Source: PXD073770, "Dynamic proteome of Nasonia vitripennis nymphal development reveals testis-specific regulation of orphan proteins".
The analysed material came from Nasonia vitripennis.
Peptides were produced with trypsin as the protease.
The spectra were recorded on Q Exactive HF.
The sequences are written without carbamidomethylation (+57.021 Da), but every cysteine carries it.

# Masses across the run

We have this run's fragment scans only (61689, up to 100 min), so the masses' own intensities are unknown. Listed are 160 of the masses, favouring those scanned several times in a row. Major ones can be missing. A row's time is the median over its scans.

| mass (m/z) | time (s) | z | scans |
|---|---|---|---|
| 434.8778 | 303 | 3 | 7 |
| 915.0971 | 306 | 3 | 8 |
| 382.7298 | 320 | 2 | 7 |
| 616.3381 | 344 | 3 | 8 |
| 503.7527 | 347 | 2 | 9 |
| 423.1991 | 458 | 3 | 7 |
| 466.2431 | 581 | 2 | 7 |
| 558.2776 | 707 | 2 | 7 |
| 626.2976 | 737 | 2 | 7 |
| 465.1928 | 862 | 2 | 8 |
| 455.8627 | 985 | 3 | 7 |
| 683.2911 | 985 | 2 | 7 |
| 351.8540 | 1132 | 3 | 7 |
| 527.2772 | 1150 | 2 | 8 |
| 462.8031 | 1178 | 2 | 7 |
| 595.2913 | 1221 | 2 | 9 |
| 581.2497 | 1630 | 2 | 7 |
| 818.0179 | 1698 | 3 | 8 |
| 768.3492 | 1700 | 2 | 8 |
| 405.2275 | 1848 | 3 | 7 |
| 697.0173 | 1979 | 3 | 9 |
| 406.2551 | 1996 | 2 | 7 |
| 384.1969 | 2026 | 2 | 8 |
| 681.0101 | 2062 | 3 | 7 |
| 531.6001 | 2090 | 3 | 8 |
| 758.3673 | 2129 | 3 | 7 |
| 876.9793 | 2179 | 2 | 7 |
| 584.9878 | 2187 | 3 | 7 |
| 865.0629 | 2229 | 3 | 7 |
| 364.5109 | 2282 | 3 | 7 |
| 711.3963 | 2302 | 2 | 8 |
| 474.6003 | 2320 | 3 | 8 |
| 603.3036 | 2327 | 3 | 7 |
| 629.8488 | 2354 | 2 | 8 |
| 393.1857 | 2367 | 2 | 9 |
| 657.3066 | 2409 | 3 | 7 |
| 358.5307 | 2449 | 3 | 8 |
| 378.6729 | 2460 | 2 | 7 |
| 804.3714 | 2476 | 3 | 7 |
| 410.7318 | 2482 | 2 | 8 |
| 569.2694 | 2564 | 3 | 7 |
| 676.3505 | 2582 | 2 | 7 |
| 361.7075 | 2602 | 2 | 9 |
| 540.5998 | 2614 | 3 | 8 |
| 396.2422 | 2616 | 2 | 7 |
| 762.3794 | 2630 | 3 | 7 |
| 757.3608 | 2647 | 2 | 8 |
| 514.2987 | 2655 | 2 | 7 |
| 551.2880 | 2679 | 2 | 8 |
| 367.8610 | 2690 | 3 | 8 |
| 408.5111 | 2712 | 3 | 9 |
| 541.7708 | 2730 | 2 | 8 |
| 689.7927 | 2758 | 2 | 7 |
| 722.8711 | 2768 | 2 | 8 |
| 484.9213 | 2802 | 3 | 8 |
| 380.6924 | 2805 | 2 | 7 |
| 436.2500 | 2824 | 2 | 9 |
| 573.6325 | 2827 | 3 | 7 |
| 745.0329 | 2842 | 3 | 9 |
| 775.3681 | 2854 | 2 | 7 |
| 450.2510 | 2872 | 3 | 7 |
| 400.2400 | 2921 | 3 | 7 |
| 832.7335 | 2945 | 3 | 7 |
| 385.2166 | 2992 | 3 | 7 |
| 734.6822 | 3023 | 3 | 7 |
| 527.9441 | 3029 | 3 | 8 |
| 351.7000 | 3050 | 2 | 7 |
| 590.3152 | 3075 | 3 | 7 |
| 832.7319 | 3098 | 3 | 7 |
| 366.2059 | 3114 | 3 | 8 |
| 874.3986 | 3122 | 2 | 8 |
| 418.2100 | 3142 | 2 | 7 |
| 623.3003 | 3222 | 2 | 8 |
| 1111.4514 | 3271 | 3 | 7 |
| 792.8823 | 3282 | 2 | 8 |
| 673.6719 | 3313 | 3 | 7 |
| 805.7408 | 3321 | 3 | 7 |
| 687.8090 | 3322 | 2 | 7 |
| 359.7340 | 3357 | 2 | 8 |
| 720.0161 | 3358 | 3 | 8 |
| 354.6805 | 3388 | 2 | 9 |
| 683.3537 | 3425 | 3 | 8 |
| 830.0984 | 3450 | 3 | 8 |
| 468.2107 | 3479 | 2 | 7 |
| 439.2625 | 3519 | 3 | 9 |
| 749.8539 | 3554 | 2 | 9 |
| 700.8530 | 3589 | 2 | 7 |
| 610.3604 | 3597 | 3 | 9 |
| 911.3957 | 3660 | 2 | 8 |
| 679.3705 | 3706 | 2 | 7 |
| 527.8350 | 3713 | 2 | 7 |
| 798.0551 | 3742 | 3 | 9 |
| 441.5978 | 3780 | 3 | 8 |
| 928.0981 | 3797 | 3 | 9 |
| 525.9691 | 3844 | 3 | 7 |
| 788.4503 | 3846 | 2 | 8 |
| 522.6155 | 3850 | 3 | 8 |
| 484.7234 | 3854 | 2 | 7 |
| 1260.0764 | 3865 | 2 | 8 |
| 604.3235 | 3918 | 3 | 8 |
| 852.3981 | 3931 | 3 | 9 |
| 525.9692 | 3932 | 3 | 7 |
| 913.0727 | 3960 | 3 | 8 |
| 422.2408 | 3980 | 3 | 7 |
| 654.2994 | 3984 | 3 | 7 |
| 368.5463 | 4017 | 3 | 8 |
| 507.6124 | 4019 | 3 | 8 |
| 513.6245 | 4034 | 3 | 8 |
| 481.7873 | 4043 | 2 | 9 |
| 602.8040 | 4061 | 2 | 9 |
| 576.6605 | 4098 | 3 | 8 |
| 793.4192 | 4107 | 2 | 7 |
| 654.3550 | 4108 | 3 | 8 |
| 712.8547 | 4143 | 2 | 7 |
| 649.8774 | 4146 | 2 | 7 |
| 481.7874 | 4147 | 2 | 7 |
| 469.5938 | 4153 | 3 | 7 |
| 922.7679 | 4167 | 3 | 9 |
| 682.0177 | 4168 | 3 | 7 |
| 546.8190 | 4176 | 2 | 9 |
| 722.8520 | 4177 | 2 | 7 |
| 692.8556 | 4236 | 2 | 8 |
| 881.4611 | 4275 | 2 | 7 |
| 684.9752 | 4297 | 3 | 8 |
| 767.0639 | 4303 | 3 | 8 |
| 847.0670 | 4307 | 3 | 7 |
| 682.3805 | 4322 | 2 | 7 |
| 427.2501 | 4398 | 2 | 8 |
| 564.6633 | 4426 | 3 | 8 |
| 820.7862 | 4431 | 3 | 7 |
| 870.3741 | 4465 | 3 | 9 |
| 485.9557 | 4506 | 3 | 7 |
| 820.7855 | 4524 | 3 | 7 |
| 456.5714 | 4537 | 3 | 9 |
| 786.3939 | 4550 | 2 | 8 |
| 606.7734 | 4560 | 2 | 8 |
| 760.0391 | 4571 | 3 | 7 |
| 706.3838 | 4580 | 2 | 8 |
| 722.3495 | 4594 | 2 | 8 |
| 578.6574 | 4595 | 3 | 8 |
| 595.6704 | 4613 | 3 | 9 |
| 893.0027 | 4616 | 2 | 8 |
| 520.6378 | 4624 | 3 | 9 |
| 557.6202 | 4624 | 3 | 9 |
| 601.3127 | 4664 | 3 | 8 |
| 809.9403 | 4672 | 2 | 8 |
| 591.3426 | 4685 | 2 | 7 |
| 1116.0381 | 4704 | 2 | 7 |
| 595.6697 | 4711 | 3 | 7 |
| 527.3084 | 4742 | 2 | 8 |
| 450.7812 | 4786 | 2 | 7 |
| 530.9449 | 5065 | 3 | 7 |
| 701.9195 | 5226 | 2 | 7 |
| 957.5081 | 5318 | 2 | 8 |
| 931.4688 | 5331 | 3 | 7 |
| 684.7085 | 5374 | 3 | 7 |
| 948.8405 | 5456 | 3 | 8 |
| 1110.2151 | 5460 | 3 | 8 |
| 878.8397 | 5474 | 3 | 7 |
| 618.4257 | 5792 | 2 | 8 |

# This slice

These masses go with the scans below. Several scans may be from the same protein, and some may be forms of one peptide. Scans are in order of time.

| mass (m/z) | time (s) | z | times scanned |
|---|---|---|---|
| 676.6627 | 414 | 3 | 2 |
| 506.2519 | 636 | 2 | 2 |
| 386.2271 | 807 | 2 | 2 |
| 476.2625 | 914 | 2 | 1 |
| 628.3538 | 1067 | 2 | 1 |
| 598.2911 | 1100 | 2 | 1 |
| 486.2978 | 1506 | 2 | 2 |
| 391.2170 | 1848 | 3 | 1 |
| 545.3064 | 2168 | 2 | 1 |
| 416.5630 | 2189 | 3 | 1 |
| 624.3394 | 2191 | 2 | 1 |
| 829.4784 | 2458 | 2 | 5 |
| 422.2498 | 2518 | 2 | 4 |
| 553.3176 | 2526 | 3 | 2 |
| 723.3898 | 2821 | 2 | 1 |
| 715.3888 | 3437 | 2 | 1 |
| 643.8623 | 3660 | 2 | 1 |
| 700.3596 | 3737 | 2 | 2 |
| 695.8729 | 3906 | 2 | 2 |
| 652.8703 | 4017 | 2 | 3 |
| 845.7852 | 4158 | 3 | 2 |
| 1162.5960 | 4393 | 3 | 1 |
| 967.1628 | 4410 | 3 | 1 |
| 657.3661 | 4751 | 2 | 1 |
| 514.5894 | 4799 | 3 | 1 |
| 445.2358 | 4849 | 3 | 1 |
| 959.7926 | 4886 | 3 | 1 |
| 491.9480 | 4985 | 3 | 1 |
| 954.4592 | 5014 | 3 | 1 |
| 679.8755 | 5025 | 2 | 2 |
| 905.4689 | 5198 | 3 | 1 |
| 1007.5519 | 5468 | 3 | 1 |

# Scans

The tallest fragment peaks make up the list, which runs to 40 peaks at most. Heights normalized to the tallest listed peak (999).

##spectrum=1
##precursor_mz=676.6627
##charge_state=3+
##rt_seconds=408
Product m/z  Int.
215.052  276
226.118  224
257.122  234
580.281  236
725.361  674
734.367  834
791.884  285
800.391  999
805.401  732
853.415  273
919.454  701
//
Candidates, best first:
1. [+42.0106]-SGNKPQAQQQNASDQKEK (prob. 0.90)
Peak assignments: {"226.118": "int. PQ", "257.122": "int. QQ", "725.361": "b7", "734.367": "y6", "791.884": "y14-NH3 2+", "800.391": "y14 2+", "805.401": "y7", "853.415": "b8", "919.454": "y8"}

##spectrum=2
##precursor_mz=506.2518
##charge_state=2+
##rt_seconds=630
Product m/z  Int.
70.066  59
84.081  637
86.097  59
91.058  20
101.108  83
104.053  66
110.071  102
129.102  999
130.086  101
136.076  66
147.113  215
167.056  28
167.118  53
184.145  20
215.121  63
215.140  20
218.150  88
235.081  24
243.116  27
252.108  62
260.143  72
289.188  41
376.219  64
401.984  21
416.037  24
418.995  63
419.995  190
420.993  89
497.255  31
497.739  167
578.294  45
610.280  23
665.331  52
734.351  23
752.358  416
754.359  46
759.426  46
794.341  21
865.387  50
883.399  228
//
Candidates, best first:
1. KMSSAMSAAK (prob. 0.99)
Peak assignments: {"84.081": "imm. K-NH3", "101.108": "a1", "104.053": "imm. M", "129.102": "y1-H2O", "130.086": "y1-NH3", "147.113": "y1", "218.150": "y2", "243.116": "b2-NH3", "260.143": "b2", "289.188": "y3", "376.219": "y4", "497.739": "precursor-NH3 2+", "578.294": "y6", "665.331": "y7", "734.351": "y8-H2O", "752.358": "y8", "794.341": "b8", "865.387": "b9", "883.399": "y9"}

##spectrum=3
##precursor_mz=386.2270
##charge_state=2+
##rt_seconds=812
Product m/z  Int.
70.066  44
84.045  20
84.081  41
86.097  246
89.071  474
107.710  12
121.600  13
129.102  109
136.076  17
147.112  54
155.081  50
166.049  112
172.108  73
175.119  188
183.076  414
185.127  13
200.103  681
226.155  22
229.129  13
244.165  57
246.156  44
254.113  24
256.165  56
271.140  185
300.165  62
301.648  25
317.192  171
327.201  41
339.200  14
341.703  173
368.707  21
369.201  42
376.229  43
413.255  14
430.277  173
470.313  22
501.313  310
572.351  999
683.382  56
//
Candidates, best first:
1. AQAAIAAR (prob. 0.99)
Peak assignments: {"84.045": "imm. Q-NH3", "86.097": "imm. L/I", "172.108": "a2", "175.119": "y1", "183.076": "b2-NH3", "185.127": "int. AI", "200.103": "b2", "229.129": "y2-NH3", "246.156": "y2", "254.113": "b3-NH3", "256.165": "int. AAI", "271.140": "b3", "300.165": "y3-NH3", "317.192": "y3", "327.201": "int. AAIA", "430.277": "y4", "501.313": "y5", "572.351": "y6", "683.382": "y7-NH3"}

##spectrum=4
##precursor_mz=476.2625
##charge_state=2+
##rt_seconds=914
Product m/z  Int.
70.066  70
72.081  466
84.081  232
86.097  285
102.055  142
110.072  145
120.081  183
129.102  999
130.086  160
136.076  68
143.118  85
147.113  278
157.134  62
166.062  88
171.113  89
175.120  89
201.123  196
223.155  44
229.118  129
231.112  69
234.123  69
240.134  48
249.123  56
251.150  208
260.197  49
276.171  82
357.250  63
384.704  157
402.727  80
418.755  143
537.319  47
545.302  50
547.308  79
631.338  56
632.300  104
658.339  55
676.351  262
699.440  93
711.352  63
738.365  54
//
Candidates, best first:
1. FKEGETIK (prob. 0.99)
Peak assignments: {"84.081": "imm. K-NH3", "86.097": "imm. L/I", "102.055": "imm. E", "120.081": "imm. F", "129.102": "y1-H2O", "130.086": "y1-NH3", "147.113": "y1", "260.197": "y2", "276.171": "b2", "402.727": "y7 2+", "547.308": "y5", "658.339": "y6-H2O", "676.351": "y6"}

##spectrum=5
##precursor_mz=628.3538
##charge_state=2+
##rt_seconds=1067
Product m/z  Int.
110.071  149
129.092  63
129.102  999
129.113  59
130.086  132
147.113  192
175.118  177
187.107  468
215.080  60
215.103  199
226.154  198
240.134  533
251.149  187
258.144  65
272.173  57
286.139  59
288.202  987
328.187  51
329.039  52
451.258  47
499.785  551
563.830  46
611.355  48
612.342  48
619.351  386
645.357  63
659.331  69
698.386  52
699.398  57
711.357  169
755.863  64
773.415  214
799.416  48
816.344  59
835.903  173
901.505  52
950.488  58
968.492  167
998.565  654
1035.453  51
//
Candidates, best first:
1. EKPKQELDLR (prob. 0.99)
Peak assignments: {"129.113": "imm. R", "175.118": "y1", "226.154": "int. KP", "240.134": "b2-H2O", "258.144": "b2", "288.202": "y2", "451.258": "y7 2+", "499.785": "y8 2+", "563.830": "y9 2+", "611.355": "b5", "619.351": "precursor-H2O 2+", "645.357": "y5", "773.415": "y6", "901.505": "y7", "950.488": "b8-H2O", "968.492": "b8", "998.565": "y8"}

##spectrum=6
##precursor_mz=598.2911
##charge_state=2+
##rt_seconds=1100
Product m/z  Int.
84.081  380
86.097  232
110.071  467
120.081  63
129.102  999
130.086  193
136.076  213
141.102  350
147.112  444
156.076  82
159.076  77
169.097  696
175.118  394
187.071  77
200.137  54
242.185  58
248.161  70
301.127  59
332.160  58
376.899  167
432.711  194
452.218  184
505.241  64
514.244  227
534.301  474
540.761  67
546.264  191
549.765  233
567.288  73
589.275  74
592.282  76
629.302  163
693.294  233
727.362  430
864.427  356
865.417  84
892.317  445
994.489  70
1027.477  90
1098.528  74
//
Candidates, best first:
1. PAYHSSFTGTK (prob. 0.99)
Peak assignments: {"84.081": "imm. K-NH3", "110.071": "imm. H", "120.081": "imm. F", "129.102": "y1-H2O", "130.086": "y1-NH3", "136.076": "imm. Y", "141.102": "a2", "147.112": "y1", "159.076": "int. TG", "169.097": "b2", "248.161": "y2", "301.127": "int. YH", "332.160": "b3", "432.711": "y8 2+", "505.241": "y9-H2O 2+", "514.244": "y9 2+", "540.761": "y10-H2O 2+", "549.765": "y10 2+", "589.275": "precursor-H2O 2+", "727.362": "y7", "864.427": "y8", "1027.477": "y9", "1098.528": "y10"}

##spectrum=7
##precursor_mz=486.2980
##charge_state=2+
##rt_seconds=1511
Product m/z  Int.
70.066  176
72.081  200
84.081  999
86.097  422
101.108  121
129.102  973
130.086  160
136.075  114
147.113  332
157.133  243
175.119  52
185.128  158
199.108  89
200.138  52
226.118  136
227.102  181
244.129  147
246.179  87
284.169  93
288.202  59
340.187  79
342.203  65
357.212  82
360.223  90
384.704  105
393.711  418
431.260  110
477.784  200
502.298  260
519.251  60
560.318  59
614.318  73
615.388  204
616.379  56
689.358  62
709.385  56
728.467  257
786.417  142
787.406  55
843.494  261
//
Candidates, best first:
1. KDLLAANVK (prob. 0.99)
Peak assignments: {"72.081": "imm. V", "84.081": "imm. K-NH3", "86.097": "imm. L/I", "101.108": "a1", "129.102": "y1-H2O", "130.086": "y1-NH3", "147.113": "y1", "157.133": "int. LA-CO", "185.128": "int. LA", "226.118": "b2-H2O", "227.102": "b2-NH3", "244.129": "b2", "246.179": "y2", "340.187": "b3-NH3", "342.203": "int. DLL", "357.212": "b3", "360.223": "y3", "431.260": "y4", "477.784": "precursor-NH3 2+", "502.298": "y5", "615.388": "y6", "709.385": "b7-NH3", "728.467": "y7", "843.494": "y8"}

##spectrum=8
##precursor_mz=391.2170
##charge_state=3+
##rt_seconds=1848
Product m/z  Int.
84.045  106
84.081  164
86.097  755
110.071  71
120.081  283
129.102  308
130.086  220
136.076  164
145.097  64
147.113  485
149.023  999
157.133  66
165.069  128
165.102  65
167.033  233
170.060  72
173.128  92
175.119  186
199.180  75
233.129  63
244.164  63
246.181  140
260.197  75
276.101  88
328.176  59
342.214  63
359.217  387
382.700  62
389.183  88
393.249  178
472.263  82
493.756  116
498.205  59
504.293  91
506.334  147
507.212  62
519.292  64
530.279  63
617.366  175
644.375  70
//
Candidates, best first: unknown

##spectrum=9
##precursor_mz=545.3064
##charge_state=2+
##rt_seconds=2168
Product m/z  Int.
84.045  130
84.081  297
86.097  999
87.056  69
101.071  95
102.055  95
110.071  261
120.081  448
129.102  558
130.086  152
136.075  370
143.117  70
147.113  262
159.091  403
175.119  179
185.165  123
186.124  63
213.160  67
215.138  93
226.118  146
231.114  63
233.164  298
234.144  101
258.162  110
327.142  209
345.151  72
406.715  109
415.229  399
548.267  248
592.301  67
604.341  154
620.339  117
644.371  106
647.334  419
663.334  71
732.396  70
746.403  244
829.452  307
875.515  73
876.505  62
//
Candidates, best first:
1. FIPQQSTLR (prob. 0.80)
2. other (prob. 0.20)
Peak assignments: {"84.045": "imm. Q-NH3", "86.097": "imm. L/I", "101.071": "imm. Q", "120.081": "imm. F", "175.119": "y1", "233.164": "a2", "406.715": "y7-NH3 2+", "415.229": "y7 2+", "604.341": "y5", "732.396": "y6", "829.452": "y7"}

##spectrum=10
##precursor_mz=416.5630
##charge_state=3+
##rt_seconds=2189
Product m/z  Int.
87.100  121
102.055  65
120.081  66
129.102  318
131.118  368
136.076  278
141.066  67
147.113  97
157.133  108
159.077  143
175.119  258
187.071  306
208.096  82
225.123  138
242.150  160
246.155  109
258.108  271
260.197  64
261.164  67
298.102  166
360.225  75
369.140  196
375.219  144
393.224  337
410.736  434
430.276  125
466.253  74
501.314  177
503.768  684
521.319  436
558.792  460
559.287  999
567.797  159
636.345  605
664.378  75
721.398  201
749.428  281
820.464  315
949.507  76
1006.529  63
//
Candidates, best first:
1. IQGEALDKFAR (prob. 0.99)
Peak assignments: {"102.055": "imm. E", "120.081": "imm. F", "159.077": "int. GE-CO", "175.119": "y1", "187.071": "int. GE", "225.123": "b2-NH3", "242.150": "b2", "246.155": "y2", "258.108": "int. GEA", "261.164": "y4 2+", "375.219": "y6 2+", "393.224": "y3", "410.736": "y7 2+", "466.253": "y8-H2O 2+", "503.768": "y9 2+", "521.319": "y4", "558.792": "y10-H2O 2+", "559.287": "y10-NH3 2+", "567.797": "y10 2+", "636.345": "y5", "749.428": "y6", "820.464": "y7", "949.507": "y8", "1006.529": "y9"}

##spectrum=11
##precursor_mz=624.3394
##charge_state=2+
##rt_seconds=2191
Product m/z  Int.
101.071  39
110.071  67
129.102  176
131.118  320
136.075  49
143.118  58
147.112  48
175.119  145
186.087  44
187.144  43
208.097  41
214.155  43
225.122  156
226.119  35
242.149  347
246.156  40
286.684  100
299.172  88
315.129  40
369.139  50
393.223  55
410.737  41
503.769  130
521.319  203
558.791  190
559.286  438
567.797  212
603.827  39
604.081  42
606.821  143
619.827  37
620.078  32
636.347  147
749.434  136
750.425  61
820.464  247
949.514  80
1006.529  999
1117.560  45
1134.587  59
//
Same neutral mass as scan 10, in a different charge state and at about the same time. Recurring here: scan 10's y5, y6, y7, y7 2+, y8, y9, y9 2+ and y10 2+.
Candidates, best first:
1. IQGEALDKFAR (prob. 0.99)
Peak assignments: {"101.071": "imm. Q", "175.119": "y1", "186.087": "int. QG", "214.155": "a2", "225.122": "b2-NH3", "242.149": "b2", "246.156": "y2", "299.172": "b3", "315.129": "int. QGE", "393.223": "y3", "410.737": "y7 2+", "503.769": "y9 2+", "521.319": "y4", "558.791": "y10-H2O 2+", "559.286": "y10-NH3 2+", "567.797": "y10 2+", "636.347": "y5", "749.434": "y6", "820.464": "y7", "949.514": "y8", "1006.529": "y9", "1117.560": "y10-NH3", "1134.587": "y10"}

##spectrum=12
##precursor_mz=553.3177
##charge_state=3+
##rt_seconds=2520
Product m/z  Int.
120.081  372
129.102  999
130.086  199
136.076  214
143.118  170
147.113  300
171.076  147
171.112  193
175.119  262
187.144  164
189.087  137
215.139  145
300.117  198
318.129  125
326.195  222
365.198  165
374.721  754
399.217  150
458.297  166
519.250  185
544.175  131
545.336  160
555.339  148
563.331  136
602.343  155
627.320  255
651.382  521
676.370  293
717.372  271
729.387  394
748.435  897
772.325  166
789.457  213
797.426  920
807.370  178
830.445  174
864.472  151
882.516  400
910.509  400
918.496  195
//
Candidates, best first:
1. QRPSTGIGLPPPPGGVK (prob. 0.90)
Peak assignments: {"129.102": "y1-H2O", "130.086": "y1-NH3", "143.118": "int. GI-CO", "147.113": "y1", "171.076": "int. ST-H2O", "171.112": "int. GI", "189.087": "int. ST", "326.195": "y7 2+", "374.721": "y8 2+", "399.217": "b8 2+", "627.320": "b6", "651.382": "y7", "748.435": "y8", "797.426": "b8", "882.516": "a9", "910.509": "b9"}

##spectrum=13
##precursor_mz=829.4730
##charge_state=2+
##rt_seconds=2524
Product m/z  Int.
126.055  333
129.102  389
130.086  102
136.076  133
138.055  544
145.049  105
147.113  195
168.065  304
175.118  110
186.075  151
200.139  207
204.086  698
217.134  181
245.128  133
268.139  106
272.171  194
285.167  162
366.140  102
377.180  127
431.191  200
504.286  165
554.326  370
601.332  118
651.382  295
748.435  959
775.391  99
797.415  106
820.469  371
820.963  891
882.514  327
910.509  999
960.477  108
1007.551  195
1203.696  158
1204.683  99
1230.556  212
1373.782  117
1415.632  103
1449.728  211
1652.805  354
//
Same neutral mass as scan 12, in a different charge state and at about the same time. The peaks in common include that scan's b8, b9, y1, y7 and y8.
Candidates, best first:
1. QRPSTGIGLPPPPGGVK (prob. 0.90)
Peak assignments: {"129.102": "y1-H2O", "130.086": "y1-NH3", "147.113": "y1", "268.139": "b2-NH3", "285.167": "b2", "504.286": "b10 2+", "554.326": "y6", "601.332": "b12 2+", "651.382": "y7", "748.435": "y8", "797.415": "b8", "820.469": "precursor-H2O 2+", "820.963": "precursor-NH3 2+", "882.514": "a9", "910.509": "b9", "1007.551": "b10", "1373.782": "y15"}

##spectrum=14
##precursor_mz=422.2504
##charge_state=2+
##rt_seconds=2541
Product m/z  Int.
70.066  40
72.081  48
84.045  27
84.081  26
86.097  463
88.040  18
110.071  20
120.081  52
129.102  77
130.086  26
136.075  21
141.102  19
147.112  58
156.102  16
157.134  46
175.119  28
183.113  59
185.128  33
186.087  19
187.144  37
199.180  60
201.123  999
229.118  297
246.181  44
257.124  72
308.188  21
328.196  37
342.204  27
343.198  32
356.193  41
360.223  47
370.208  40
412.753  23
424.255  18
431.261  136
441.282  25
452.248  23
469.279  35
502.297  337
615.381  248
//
Compared with scan 7, this peptide measures about 128.10 Da lighter. The peaks in common include scan 7's y1, y2, y3, y4, y5 and y6. Shifted by that mass: that scan's b3 to 229.118 (b2 here).
Candidates, best first:
1. DLLAANVK (prob. 0.99)
Peak assignments: {"72.081": "imm. V", "84.081": "imm. K-NH3", "86.097": "imm. L/I", "88.040": "a1", "129.102": "y1-H2O", "130.086": "y1-NH3", "147.112": "y1", "157.134": "int. LA-CO", "185.128": "int. LA", "186.087": "int. AN", "201.123": "a2", "229.118": "b2", "246.181": "y2", "257.124": "int. AAN", "342.204": "b3", "343.198": "y3-NH3", "356.193": "int. AANV", "360.223": "y3", "370.208": "int. LAAN", "431.261": "y4", "502.297": "y5", "615.381": "y6"}

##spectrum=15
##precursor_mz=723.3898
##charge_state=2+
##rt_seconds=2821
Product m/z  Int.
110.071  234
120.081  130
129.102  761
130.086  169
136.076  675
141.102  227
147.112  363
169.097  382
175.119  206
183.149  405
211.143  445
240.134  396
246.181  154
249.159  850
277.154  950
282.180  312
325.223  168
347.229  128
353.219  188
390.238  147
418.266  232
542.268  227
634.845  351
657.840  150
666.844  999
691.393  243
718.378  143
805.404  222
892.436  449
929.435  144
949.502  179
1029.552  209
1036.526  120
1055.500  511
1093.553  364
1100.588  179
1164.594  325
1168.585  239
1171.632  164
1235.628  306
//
Candidates, best first:
1. LPAAGSGDM[+15.9949]IVATVK (prob. 0.99)
Peak assignments: {"129.102": "y1-H2O", "130.086": "y1-NH3", "147.112": "y1", "183.149": "a2", "211.143": "b2", "240.134": "int. PAA", "246.181": "y2", "282.180": "b3", "325.223": "a4", "347.229": "y3", "353.219": "b4", "418.266": "y4", "634.845": "y14-CH4SO 2+", "657.840": "y14-H2O 2+", "666.844": "y14 2+", "929.435": "b10", "949.502": "y9", "1029.552": "y11-CH4SO", "1036.526": "y10", "1093.553": "y11", "1100.588": "y12-CH4SO", "1164.594": "y12", "1171.632": "y13-CH4SO", "1235.628": "y13"}
Probable second peptide in the scan: LYIYSSGSVEAQK, 2+, precursor 722.87. Ions: b2 277.154, b3 390.238, y8 805.404, y9 892.436, y10 1055.500, y11 1168.585

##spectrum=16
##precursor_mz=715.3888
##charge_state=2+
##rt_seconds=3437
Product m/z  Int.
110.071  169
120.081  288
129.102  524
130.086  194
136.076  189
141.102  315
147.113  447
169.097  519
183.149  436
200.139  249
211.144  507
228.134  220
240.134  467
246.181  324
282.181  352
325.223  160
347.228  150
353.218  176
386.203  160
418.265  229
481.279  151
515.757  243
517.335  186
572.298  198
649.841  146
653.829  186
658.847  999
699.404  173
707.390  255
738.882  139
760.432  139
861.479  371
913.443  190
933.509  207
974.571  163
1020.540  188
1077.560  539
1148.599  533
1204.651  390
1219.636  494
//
Against scan 15, the neutral mass is about 16.00 Da lighter. Recurring here: scan 15's b2, b3, b4, y1, y2, y3 and y4. Moved by the same mass: scan 15's b10 to 913.443, y9 to 933.509, y10 to 1020.540, y11 to 1077.560, y12 to 1148.599.
Candidates, best first:
1. LPAAGSGDMIVATVK (prob. 0.99)
Peak assignments: {"129.102": "y1-H2O", "130.086": "y1-NH3", "141.102": "int. PA-CO", "147.113": "y1", "169.097": "int. PA", "183.149": "a2", "211.144": "b2", "240.134": "int. PAA", "246.181": "y2", "282.181": "b3", "325.223": "a4", "347.228": "y3", "353.218": "b4", "418.265": "y4", "517.335": "y5", "649.841": "y14-H2O 2+", "658.847": "y14 2+", "913.443": "b10", "933.509": "y9", "1020.540": "y10", "1077.560": "y11", "1148.599": "y12", "1219.636": "y13"}

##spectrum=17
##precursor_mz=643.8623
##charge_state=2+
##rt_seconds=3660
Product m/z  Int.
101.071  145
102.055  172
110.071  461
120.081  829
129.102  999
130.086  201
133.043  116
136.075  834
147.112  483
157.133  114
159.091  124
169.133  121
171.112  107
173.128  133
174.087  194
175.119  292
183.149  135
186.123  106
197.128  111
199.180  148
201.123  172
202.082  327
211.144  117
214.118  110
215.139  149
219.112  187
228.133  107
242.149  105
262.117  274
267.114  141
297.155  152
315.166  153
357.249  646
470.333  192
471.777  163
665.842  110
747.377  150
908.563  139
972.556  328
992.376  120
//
Candidates, best first:
1. NSLGNM[+15.9949]ALLPLK (prob. 0.90)
Peak assignments: {"129.102": "y1-H2O", "130.086": "y1-NH3", "147.112": "y1", "174.087": "a2", "202.082": "b2", "297.155": "b3-H2O", "315.166": "b3", "357.249": "y3", "470.333": "y4", "972.556": "y9"}

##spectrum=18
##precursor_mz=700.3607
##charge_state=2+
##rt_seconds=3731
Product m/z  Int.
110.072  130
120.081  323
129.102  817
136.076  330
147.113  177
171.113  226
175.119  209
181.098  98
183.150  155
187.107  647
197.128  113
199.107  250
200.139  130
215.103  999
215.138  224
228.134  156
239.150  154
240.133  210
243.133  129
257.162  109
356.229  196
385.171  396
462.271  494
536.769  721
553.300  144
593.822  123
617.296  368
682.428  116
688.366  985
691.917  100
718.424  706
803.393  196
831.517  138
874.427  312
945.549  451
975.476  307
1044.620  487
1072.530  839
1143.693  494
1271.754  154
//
Candidates, best first:
1. DVLPTADPEPAFK (prob. 0.99)
Peak assignments: {"120.081": "imm. F", "129.102": "y1-H2O", "147.113": "y1", "171.113": "int. PT-CO", "181.098": "int. PT-H2O", "187.107": "a2", "199.107": "int. PT", "215.103": "b2", "385.171": "int. PTAD", "462.271": "y4", "536.769": "y10 2+", "688.366": "y6", "803.393": "y7", "874.427": "y8", "975.476": "y9", "1072.530": "y10"}
Probable second peptide in the scan: KQVVNIPSFIVR, 2+, precursor 700.42. Ions: y1 175.119, b2 257.162, b3 356.229, b6 682.428, y6 718.424, y8 945.549, y9 1044.620, y10 1143.693, y11 1271.754

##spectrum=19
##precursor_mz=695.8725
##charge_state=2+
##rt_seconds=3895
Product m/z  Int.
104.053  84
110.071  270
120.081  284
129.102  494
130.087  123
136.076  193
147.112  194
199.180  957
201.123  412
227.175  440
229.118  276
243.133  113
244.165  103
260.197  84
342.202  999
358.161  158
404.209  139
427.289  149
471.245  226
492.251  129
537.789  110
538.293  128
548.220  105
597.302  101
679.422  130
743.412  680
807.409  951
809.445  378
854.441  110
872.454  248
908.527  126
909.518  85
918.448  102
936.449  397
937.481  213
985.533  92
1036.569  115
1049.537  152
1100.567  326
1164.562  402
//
Candidates, best first:
1. LLDIEPM[+15.9949]M[+15.9949]GVLK (prob. 0.99)
Peak assignments: {"104.053": "imm. M", "129.102": "y1-H2O", "130.087": "y1-NH3", "147.112": "y1", "199.180": "a2", "201.123": "int. LD-CO", "227.175": "b2", "229.118": "int. LD", "243.133": "int. IE", "260.197": "y2", "342.202": "b3", "358.161": "int. DIE", "404.209": "y7 2+", "471.245": "int. LDIE", "548.220": "int. PM[+15.9949]M[+15.9949]GV", "743.412": "y7-CH4SO", "807.409": "y7", "872.454": "y8-CH4SO", "918.448": "y8-H2O", "936.449": "y8", "985.533": "y9-CH4SO", "1049.537": "y9", "1100.567": "y10-CH4SO", "1164.562": "y10"}

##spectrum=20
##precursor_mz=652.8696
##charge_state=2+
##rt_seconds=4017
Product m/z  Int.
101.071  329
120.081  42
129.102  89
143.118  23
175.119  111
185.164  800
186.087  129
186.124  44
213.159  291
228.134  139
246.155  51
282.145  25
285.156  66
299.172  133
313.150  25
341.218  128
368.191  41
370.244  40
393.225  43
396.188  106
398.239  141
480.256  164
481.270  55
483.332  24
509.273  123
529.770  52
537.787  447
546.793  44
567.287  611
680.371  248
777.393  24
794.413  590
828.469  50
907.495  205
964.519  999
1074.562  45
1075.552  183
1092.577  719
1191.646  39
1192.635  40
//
Candidates, best first:
1. IVQGLNISSFAR (prob. 0.99)
Peak assignments: {"101.071": "imm. Q", "120.081": "imm. F", "175.119": "y1", "185.164": "a2", "186.087": "int. QG", "213.159": "b2", "228.134": "int. VQ", "246.155": "y2", "285.156": "int. VQG", "299.172": "int. QGL", "341.218": "b3", "370.244": "a4", "393.225": "y3", "398.239": "b4", "480.256": "y4", "537.787": "y10-H2O 2+", "546.793": "y10 2+", "567.287": "y5", "680.371": "y6", "777.393": "y7-NH3", "794.413": "y7", "907.495": "y8", "964.519": "y9", "1074.562": "y10-H2O", "1075.552": "y10-NH3", "1092.577": "y10", "1191.646": "y11"}

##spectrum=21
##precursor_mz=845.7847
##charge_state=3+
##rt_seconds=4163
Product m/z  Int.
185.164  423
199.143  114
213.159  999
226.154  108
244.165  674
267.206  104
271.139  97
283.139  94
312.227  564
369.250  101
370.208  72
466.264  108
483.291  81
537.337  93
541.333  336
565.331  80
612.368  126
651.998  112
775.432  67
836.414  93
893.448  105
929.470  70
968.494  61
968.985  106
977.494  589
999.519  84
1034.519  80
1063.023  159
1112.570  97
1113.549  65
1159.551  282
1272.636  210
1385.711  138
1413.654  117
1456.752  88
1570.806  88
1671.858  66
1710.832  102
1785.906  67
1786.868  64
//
Candidates, best first:
1. VLVVGNPANTNALICSHYAPSIPK (prob. 0.99)
Peak assignments: {"185.164": "a2", "199.143": "int. VV", "213.159": "b2", "226.154": "y2-H2O", "244.165": "y2", "271.139": "int. VGN", "283.139": "int. NPA", "312.227": "b3", "369.250": "int. LVVG", "370.208": "int. VVGN", "541.333": "y5", "565.331": "b6-NH3", "612.368": "y6", "775.432": "y7", "893.448": "y16 2+", "968.494": "y18-H2O 2+", "968.985": "y18-NH3 2+", "977.494": "y18 2+", "999.519": "y9", "1034.519": "y19 2+", "1063.023": "y20 2+", "1112.570": "y21 2+", "1159.551": "y10", "1272.636": "y11", "1385.711": "y12", "1456.752": "y13", "1570.806": "y14", "1671.858": "y15", "1785.906": "y16"}

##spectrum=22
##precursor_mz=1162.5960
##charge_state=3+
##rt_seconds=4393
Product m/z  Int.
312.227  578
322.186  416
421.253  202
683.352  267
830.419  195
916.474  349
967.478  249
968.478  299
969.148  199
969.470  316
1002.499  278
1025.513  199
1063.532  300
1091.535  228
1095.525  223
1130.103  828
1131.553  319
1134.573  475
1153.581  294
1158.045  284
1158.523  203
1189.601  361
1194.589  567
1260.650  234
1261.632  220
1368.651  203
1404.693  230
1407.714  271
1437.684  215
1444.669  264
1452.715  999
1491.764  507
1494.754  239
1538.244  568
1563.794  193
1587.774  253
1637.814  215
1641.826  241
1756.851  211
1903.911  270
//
Against scan 21, this peptide measures about 950.43 Da heavier. The peaks in common include scan 21's b3. Shifted by that mass, divided by the ion's charge: that scan's y2 to 1194.589 (y10 here), y5 to 1491.764 (y13 here), y16 2+ to 1368.651 (y24 2+ here), y18 2+ to 1452.715 (y26 2+ here), y20 2+ to 1538.244 (y28 2+ here).
Candidates, best first:
1. VLVVGNPANTNALICSHYAPSIPKENFTAMTR (prob. 0.60)
2. other (prob. 0.40)
Peak assignments: {"312.227": "b3", "1194.589": "y10", "1368.651": "y24 2+", "1452.715": "y26 2+", "1491.764": "y13", "1538.244": "y28 2+", "1587.774": "y29 2+"}

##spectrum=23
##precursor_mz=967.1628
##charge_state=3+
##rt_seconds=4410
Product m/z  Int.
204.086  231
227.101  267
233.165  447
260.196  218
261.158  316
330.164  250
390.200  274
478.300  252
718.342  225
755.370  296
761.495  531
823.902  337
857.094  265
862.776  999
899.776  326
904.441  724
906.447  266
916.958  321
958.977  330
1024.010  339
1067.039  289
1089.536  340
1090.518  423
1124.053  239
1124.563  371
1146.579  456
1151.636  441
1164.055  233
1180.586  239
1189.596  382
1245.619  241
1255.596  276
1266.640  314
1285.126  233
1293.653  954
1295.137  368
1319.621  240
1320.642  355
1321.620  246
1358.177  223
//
Candidates, best first: unassigned

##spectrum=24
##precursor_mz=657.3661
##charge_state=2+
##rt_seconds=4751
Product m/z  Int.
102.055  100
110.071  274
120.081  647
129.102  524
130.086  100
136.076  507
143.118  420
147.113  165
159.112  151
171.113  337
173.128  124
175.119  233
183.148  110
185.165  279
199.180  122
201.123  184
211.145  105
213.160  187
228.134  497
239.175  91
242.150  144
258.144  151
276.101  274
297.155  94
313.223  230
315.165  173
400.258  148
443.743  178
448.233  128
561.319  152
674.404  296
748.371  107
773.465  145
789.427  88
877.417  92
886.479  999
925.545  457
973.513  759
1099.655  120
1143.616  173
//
Candidates, best first:
1. GLGLSPDLIICR (prob. 0.99)
Peak assignments: {"143.118": "a2", "171.113": "b2", "173.128": "int. LS-CO", "175.119": "y1", "201.123": "int. LS", "228.134": "b3", "258.144": "int. GLS", "443.743": "y7 2+", "448.233": "y3", "561.319": "y4", "674.404": "y5", "789.427": "y6", "886.479": "y7", "973.513": "y8", "1143.616": "y10"}

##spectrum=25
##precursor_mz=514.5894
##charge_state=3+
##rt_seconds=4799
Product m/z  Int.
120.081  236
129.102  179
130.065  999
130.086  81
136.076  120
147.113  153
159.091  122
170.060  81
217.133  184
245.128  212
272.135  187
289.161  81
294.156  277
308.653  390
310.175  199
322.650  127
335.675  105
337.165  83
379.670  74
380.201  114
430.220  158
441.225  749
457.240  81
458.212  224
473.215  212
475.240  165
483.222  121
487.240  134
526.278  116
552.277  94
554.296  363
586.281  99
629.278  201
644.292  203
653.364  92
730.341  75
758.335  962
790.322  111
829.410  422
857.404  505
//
Candidates, best first:
1. KQEENLDVFYEK (prob. 0.90)
Peak assignments: {"120.081": "b2-H2O 2+", "129.102": "y1-H2O", "130.086": "y1-NH3", "136.076": "imm. Y", "147.113": "y1", "457.240": "y7 2+", "552.277": "b9 2+", "586.281": "y4", "629.278": "b5", "829.410": "a7", "857.404": "b7"}

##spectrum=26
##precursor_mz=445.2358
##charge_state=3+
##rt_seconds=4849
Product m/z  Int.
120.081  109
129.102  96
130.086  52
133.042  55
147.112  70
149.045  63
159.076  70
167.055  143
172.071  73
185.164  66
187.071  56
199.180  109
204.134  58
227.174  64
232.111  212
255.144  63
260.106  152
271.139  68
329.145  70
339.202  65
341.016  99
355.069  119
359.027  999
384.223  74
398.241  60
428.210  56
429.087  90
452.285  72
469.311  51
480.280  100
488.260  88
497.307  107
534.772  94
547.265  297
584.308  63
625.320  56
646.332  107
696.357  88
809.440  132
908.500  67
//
Candidates, best first:
1. DAAAVFLVGSMPR (prob. 0.90)
Peak assignments: {"120.081": "imm. F", "159.076": "a2", "187.071": "b2", "255.144": "y2-NH3", "329.145": "b4", "428.210": "b5", "547.265": "y5", "646.332": "y6"}

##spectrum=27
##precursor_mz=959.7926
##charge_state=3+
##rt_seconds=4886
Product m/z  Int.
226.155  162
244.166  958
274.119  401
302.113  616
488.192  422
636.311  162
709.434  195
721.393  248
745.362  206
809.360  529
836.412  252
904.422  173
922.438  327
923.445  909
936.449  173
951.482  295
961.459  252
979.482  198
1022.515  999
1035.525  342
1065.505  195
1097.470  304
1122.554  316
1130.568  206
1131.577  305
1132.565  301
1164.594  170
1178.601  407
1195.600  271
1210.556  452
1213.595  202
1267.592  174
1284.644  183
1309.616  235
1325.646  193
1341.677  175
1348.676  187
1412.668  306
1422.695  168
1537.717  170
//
Candidates, best first:
1. DWWFGTKPGQYVSM[+15.9949]GVVSDGSYGIPK (prob. 0.90)
Peak assignments: {"226.155": "y2-H2O", "244.166": "y2", "274.119": "a2", "302.113": "b2", "488.192": "b3", "721.393": "y7", "836.412": "y8", "923.445": "y9", "1022.515": "y10", "1178.601": "y12", "1195.600": "y23 2+", "1325.646": "y13", "1348.676": "y14-CH4SO", "1412.668": "y14"}
Probable second peptide in the scan: KGPVDLVLSCVDNFEAR, 2+, precursor 959.99. Ions: y5 636.311, y9 1097.470, y10 1210.556, y11 1309.616, y12 1422.695

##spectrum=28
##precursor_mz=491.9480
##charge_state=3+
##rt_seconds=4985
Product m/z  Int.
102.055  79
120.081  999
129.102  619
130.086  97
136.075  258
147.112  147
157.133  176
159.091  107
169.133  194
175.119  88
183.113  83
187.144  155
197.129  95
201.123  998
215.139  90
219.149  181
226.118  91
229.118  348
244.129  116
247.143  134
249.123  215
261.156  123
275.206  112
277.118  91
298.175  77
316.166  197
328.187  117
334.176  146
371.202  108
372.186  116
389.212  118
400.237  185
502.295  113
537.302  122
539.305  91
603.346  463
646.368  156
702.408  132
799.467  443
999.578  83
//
Candidates, best first:
1. DIVFSLPVTIQNK (prob. 0.99)
Peak assignments: {"120.081": "imm. F", "129.102": "y1-H2O", "130.086": "y1-NH3", "147.112": "y1", "169.133": "int. PV-CO", "187.144": "int. TI-CO", "197.129": "int. PV", "201.123": "a2", "215.139": "int. TI", "219.149": "int. VF-CO", "229.118": "b2", "244.129": "y2-NH3", "247.143": "int. VF", "261.156": "y2", "298.175": "int. SLP", "316.166": "int. VFS-H2O", "328.187": "b3", "334.176": "int. VFS", "371.202": "y3-H2O", "372.186": "y3-NH3", "389.212": "y3", "400.237": "y7 2+", "502.295": "y4", "603.346": "y5", "702.408": "y6", "799.467": "y7", "999.578": "y9"}

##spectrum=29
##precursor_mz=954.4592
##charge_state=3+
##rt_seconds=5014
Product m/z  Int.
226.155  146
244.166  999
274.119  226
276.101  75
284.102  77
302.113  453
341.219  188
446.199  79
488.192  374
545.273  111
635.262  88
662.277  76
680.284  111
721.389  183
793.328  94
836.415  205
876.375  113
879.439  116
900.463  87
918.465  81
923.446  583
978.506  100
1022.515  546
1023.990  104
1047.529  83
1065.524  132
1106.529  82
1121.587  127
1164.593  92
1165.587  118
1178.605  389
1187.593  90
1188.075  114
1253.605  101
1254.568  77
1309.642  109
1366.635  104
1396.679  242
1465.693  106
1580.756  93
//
Relative to scan 27, the neutral mass is about 16.00 Da lighter. Shared peaks include scan 27's b2, b3, y2, y7, y8, y9, y10 and y12. Shifted by that mass, divided by the ion's charge: that scan's y13 to 1309.642, y14 to 1396.679, y23 2+ to 1187.593.
Candidates, best first:
1. DWWFGTKPGQYVSMGVVSDGSYGIPK (prob. 0.99)
Peak assignments: {"226.155": "y2-H2O", "244.166": "y2", "274.119": "a2", "276.101": "int. SMG", "284.102": "b2-H2O", "302.113": "b2", "488.192": "b3", "545.273": "int. PGQYV", "635.262": "b4", "721.389": "y7", "793.328": "b6", "836.415": "y8", "923.446": "y9", "1022.515": "y10", "1121.587": "y11", "1178.605": "y12", "1187.593": "y23 2+", "1309.642": "y13", "1396.679": "y14", "1465.693": "b12"}

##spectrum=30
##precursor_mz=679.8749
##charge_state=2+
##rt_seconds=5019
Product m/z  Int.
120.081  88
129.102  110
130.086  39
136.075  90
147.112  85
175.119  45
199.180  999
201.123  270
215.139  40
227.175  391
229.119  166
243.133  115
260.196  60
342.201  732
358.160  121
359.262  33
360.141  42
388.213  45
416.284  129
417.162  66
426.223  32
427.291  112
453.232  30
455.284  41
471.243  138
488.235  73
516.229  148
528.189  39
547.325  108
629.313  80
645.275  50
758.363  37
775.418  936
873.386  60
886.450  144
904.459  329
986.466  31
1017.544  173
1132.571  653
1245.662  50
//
Relative to scan 19, this peptide measures about 32.00 Da lighter. Recurring here: that scan's b2, b3, y1 and y2. Shifted by that mass, divided by the ion's charge: scan 19's y7 to 775.418, y7 2+ to 388.213, y8 to 904.459, y9 to 1017.544, y10 to 1132.571.
Candidates, best first:
1. LLDIEPMMGVLK (prob. 0.99)
Peak assignments: {"129.102": "y1-H2O", "130.086": "y1-NH3", "147.112": "y1", "199.180": "a2", "201.123": "int. LD-CO", "215.139": "int. IE-CO", "227.175": "b2", "229.119": "int. LD", "243.133": "int. IE", "260.196": "y2", "342.201": "b3", "358.160": "int. DIE", "359.262": "y3", "360.141": "int. PMM", "388.213": "y7 2+", "416.284": "y4", "417.162": "int. PMMG", "427.291": "a4", "455.284": "b4", "471.243": "int. LDIE", "516.229": "int. PMMGV", "547.325": "y5", "629.313": "int. PMMGVL", "775.418": "y7", "886.450": "y8-H2O", "904.459": "y8", "1017.544": "y9", "1132.571": "y10", "1245.662": "y11"}

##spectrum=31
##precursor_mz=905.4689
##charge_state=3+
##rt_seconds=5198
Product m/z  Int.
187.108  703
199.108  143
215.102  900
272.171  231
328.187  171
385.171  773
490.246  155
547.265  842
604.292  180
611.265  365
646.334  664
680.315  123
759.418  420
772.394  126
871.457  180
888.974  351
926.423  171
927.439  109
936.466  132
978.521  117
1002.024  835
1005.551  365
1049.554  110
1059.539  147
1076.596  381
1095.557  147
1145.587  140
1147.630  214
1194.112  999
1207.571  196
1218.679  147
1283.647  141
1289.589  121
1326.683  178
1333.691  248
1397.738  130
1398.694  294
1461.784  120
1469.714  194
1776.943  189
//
Compared with scan 18, this peptide measures about 1314.68 Da heavier. Recurring here: that scan's b2. Shifted by that mass, divided by the ion's charge: that scan's y1 to 1461.784 (y14 here), y4 to 1776.943 (y17 here), y10 2+ to 1194.112 (y23 2+ here).
Candidates, best first:
1. DVLPTADPEPAFKDAAAVFLVGSMPR (prob. 0.99)
Peak assignments: {"187.108": "a2", "199.108": "int. PT", "215.102": "b2", "272.171": "y2", "328.187": "b3", "385.171": "int. PTAD", "490.246": "y4", "547.265": "y5", "611.265": "int. PTADPE", "646.334": "y6", "759.418": "y7", "888.974": "y17 2+", "1002.024": "y19 2+", "1005.551": "y9", "1059.539": "y20 2+", "1076.596": "y10", "1145.587": "y22 2+", "1147.630": "y11", "1194.112": "y23 2+", "1218.679": "y12", "1333.691": "y13", "1461.784": "y14", "1776.943": "y17"}

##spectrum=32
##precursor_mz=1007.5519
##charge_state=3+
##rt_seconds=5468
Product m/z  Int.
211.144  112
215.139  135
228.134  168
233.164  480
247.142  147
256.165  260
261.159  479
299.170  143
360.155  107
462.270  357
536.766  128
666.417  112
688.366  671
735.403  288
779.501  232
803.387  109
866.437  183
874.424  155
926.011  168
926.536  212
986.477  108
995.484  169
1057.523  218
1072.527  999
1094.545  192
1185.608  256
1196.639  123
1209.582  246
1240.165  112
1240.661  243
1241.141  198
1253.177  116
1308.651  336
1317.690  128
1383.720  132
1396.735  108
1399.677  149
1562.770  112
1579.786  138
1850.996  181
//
Against scan 18, this peptide measures about 1620.93 Da heavier. Shared peaks include that scan's y4, y6, y7, y8, y10 and y10 2+.
Candidates, best first:
1. GVVMELEDLALPLLKDVLPTADPEPAFK (prob. 0.90)
Peak assignments: {"211.144": "int. LP", "256.165": "b3", "360.155": "int. VME", "462.270": "y4", "536.766": "y10 2+", "666.417": "int. PLLKDV", "688.366": "y6", "803.387": "y7", "874.424": "y8", "926.011": "y17 2+", "986.477": "b9", "1057.523": "b10", "1072.527": "y10", "1185.608": "y11", "1196.639": "y22 2+", "1253.177": "y23 2+", "1317.690": "y24 2+", "1399.677": "y13", "1850.996": "y17"}

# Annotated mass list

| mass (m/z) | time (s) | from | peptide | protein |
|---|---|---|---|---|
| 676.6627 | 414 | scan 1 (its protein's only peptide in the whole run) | [+42.0106]-SGNKPQAQQQNASDQKEK | U6 snRNA-associated Sm-like protein LSm7 (A0A7M7LK10) (rests on one peptide) |
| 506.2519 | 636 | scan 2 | KMSSAMSAAK | Malate dehydrogenase (A0A7M7G6L7) |
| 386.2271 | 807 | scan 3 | AQAAIAAR | Malate dehydrogenase (A0A7M7G6L7) |
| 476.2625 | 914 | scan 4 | FKEGETIK | NECAP PHear domain-containing protein (A0A7M7QHG1) |
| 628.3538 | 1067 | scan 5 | EKPKQELDLR | NECAP PHear domain-containing protein (A0A7M7QHG1) |
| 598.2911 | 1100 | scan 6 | PAYHSSFTGTK | Actin-related protein 2/3 complex subunit 3 (A0A7M7GDC8) |
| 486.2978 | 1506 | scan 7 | KDLLAANVK | Malate dehydrogenase (A0A7M7G6L7) |
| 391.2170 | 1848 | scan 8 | not assigned | - |
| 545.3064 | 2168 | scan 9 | FIPQQSTLR (uncertain) | CTP synthase (A0A7M6UN51), if the peptide is right |
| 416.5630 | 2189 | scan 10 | IQGEALDKFAR | Malate dehydrogenase (A0A7M7G6L7) |
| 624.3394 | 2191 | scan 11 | IQGEALDKFAR | Malate dehydrogenase (A0A7M7G6L7) |
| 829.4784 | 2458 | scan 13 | QRPSTGIGLPPPPGGVK | NECAP PHear domain-containing protein (A0A7M7QHG1) |
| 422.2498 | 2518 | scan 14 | DLLAANVK | Malate dehydrogenase (A0A7M7G6L7) |
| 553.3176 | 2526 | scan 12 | QRPSTGIGLPPPPGGVK | NECAP PHear domain-containing protein (A0A7M7QHG1) |
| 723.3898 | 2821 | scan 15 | LPAAGSGDM[+15.9949]IVATVK | Large ribosomal subunit protein uL14 (A0A7M7LJI9) |
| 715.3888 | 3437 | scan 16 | LPAAGSGDMIVATVK | Large ribosomal subunit protein uL14 (A0A7M7LJI9) |
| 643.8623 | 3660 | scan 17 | NSLGNM[+15.9949]ALLPLK | Actin-related protein 2/3 complex subunit 3 (A0A7M7GDC8) |
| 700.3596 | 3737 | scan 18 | DVLPTADPEPAFK | Malate dehydrogenase (A0A7M7G6L7) |
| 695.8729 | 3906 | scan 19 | LLDIEPM[+15.9949]M[+15.9949]GVLK | Malate dehydrogenase (A0A7M7G6L7) |
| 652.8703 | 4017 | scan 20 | IVQGLNISSFAR | Malate dehydrogenase (A0A7M7G6L7) |
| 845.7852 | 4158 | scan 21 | VLVVGNPANTNALICSHYAPSIPK | Malate dehydrogenase (A0A7M7G6L7) |
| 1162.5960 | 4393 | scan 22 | VLVVGNPANTNALICSHYAPSIPKENFTAMTR (uncertain) | Malate dehydrogenase (A0A7M7G6L7), if the peptide is right |
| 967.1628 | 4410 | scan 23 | not assigned | - |
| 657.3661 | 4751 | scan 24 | GLGLSPDLIICR | CTP synthase (A0A7M6UN51) |
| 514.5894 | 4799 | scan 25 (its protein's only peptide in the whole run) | KQEENLDVFYEK | Uncharacterized protein (A0A7M7QRI1) (rests on one peptide) |
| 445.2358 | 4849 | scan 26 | DAAAVFLVGSMPR | Malate dehydrogenase (A0A7M7G6L7) |
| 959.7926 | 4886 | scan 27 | DWWFGTKPGQYVSM[+15.9949]GVVSDGSYGIPK | Malate dehydrogenase (A0A7M7G6L7) |
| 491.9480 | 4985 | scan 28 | DIVFSLPVTIQNK | Malate dehydrogenase (A0A7M7G6L7) |
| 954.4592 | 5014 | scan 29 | DWWFGTKPGQYVSMGVVSDGSYGIPK | Malate dehydrogenase (A0A7M7G6L7) |
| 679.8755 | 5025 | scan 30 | LLDIEPMMGVLK | Malate dehydrogenase (A0A7M7G6L7) |
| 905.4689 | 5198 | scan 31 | DVLPTADPEPAFKDAAAVFLVGSMPR | Malate dehydrogenase (A0A7M7G6L7) |
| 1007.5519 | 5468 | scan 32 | GVVMELEDLALPLLKDVLPTADPEPAFK | Malate dehydrogenase (A0A7M7G6L7) |

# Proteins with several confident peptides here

- Scans 2, 3, 7, 10, 11, 14, 18, 19, 20, 21, 26, 27, 28, 29, 30, 31 and 32: 14 peptides of Malate dehydrogenase (100119291, A0A7M7G6L7). These scans cover residues 40-92, 99-107, 111-121, 126-149, 163-170, 239-248, 256-294 and 298-309 of its 332 residues. Scan 22 may belong here too.
- Scans 4, 5, 12 and 13: 3 peptides of NECAP PHear domain-containing protein (A0A7M7QHG1). These scans cover residues 142-159 and 178-194 of its 256 residues.
- Scans 6 and 17: 2 peptides of Actin-related protein 2/3 complex subunit 3 (100115213, A0A7M7GDC8). These scans cover residues 2-24 of its 178 residues.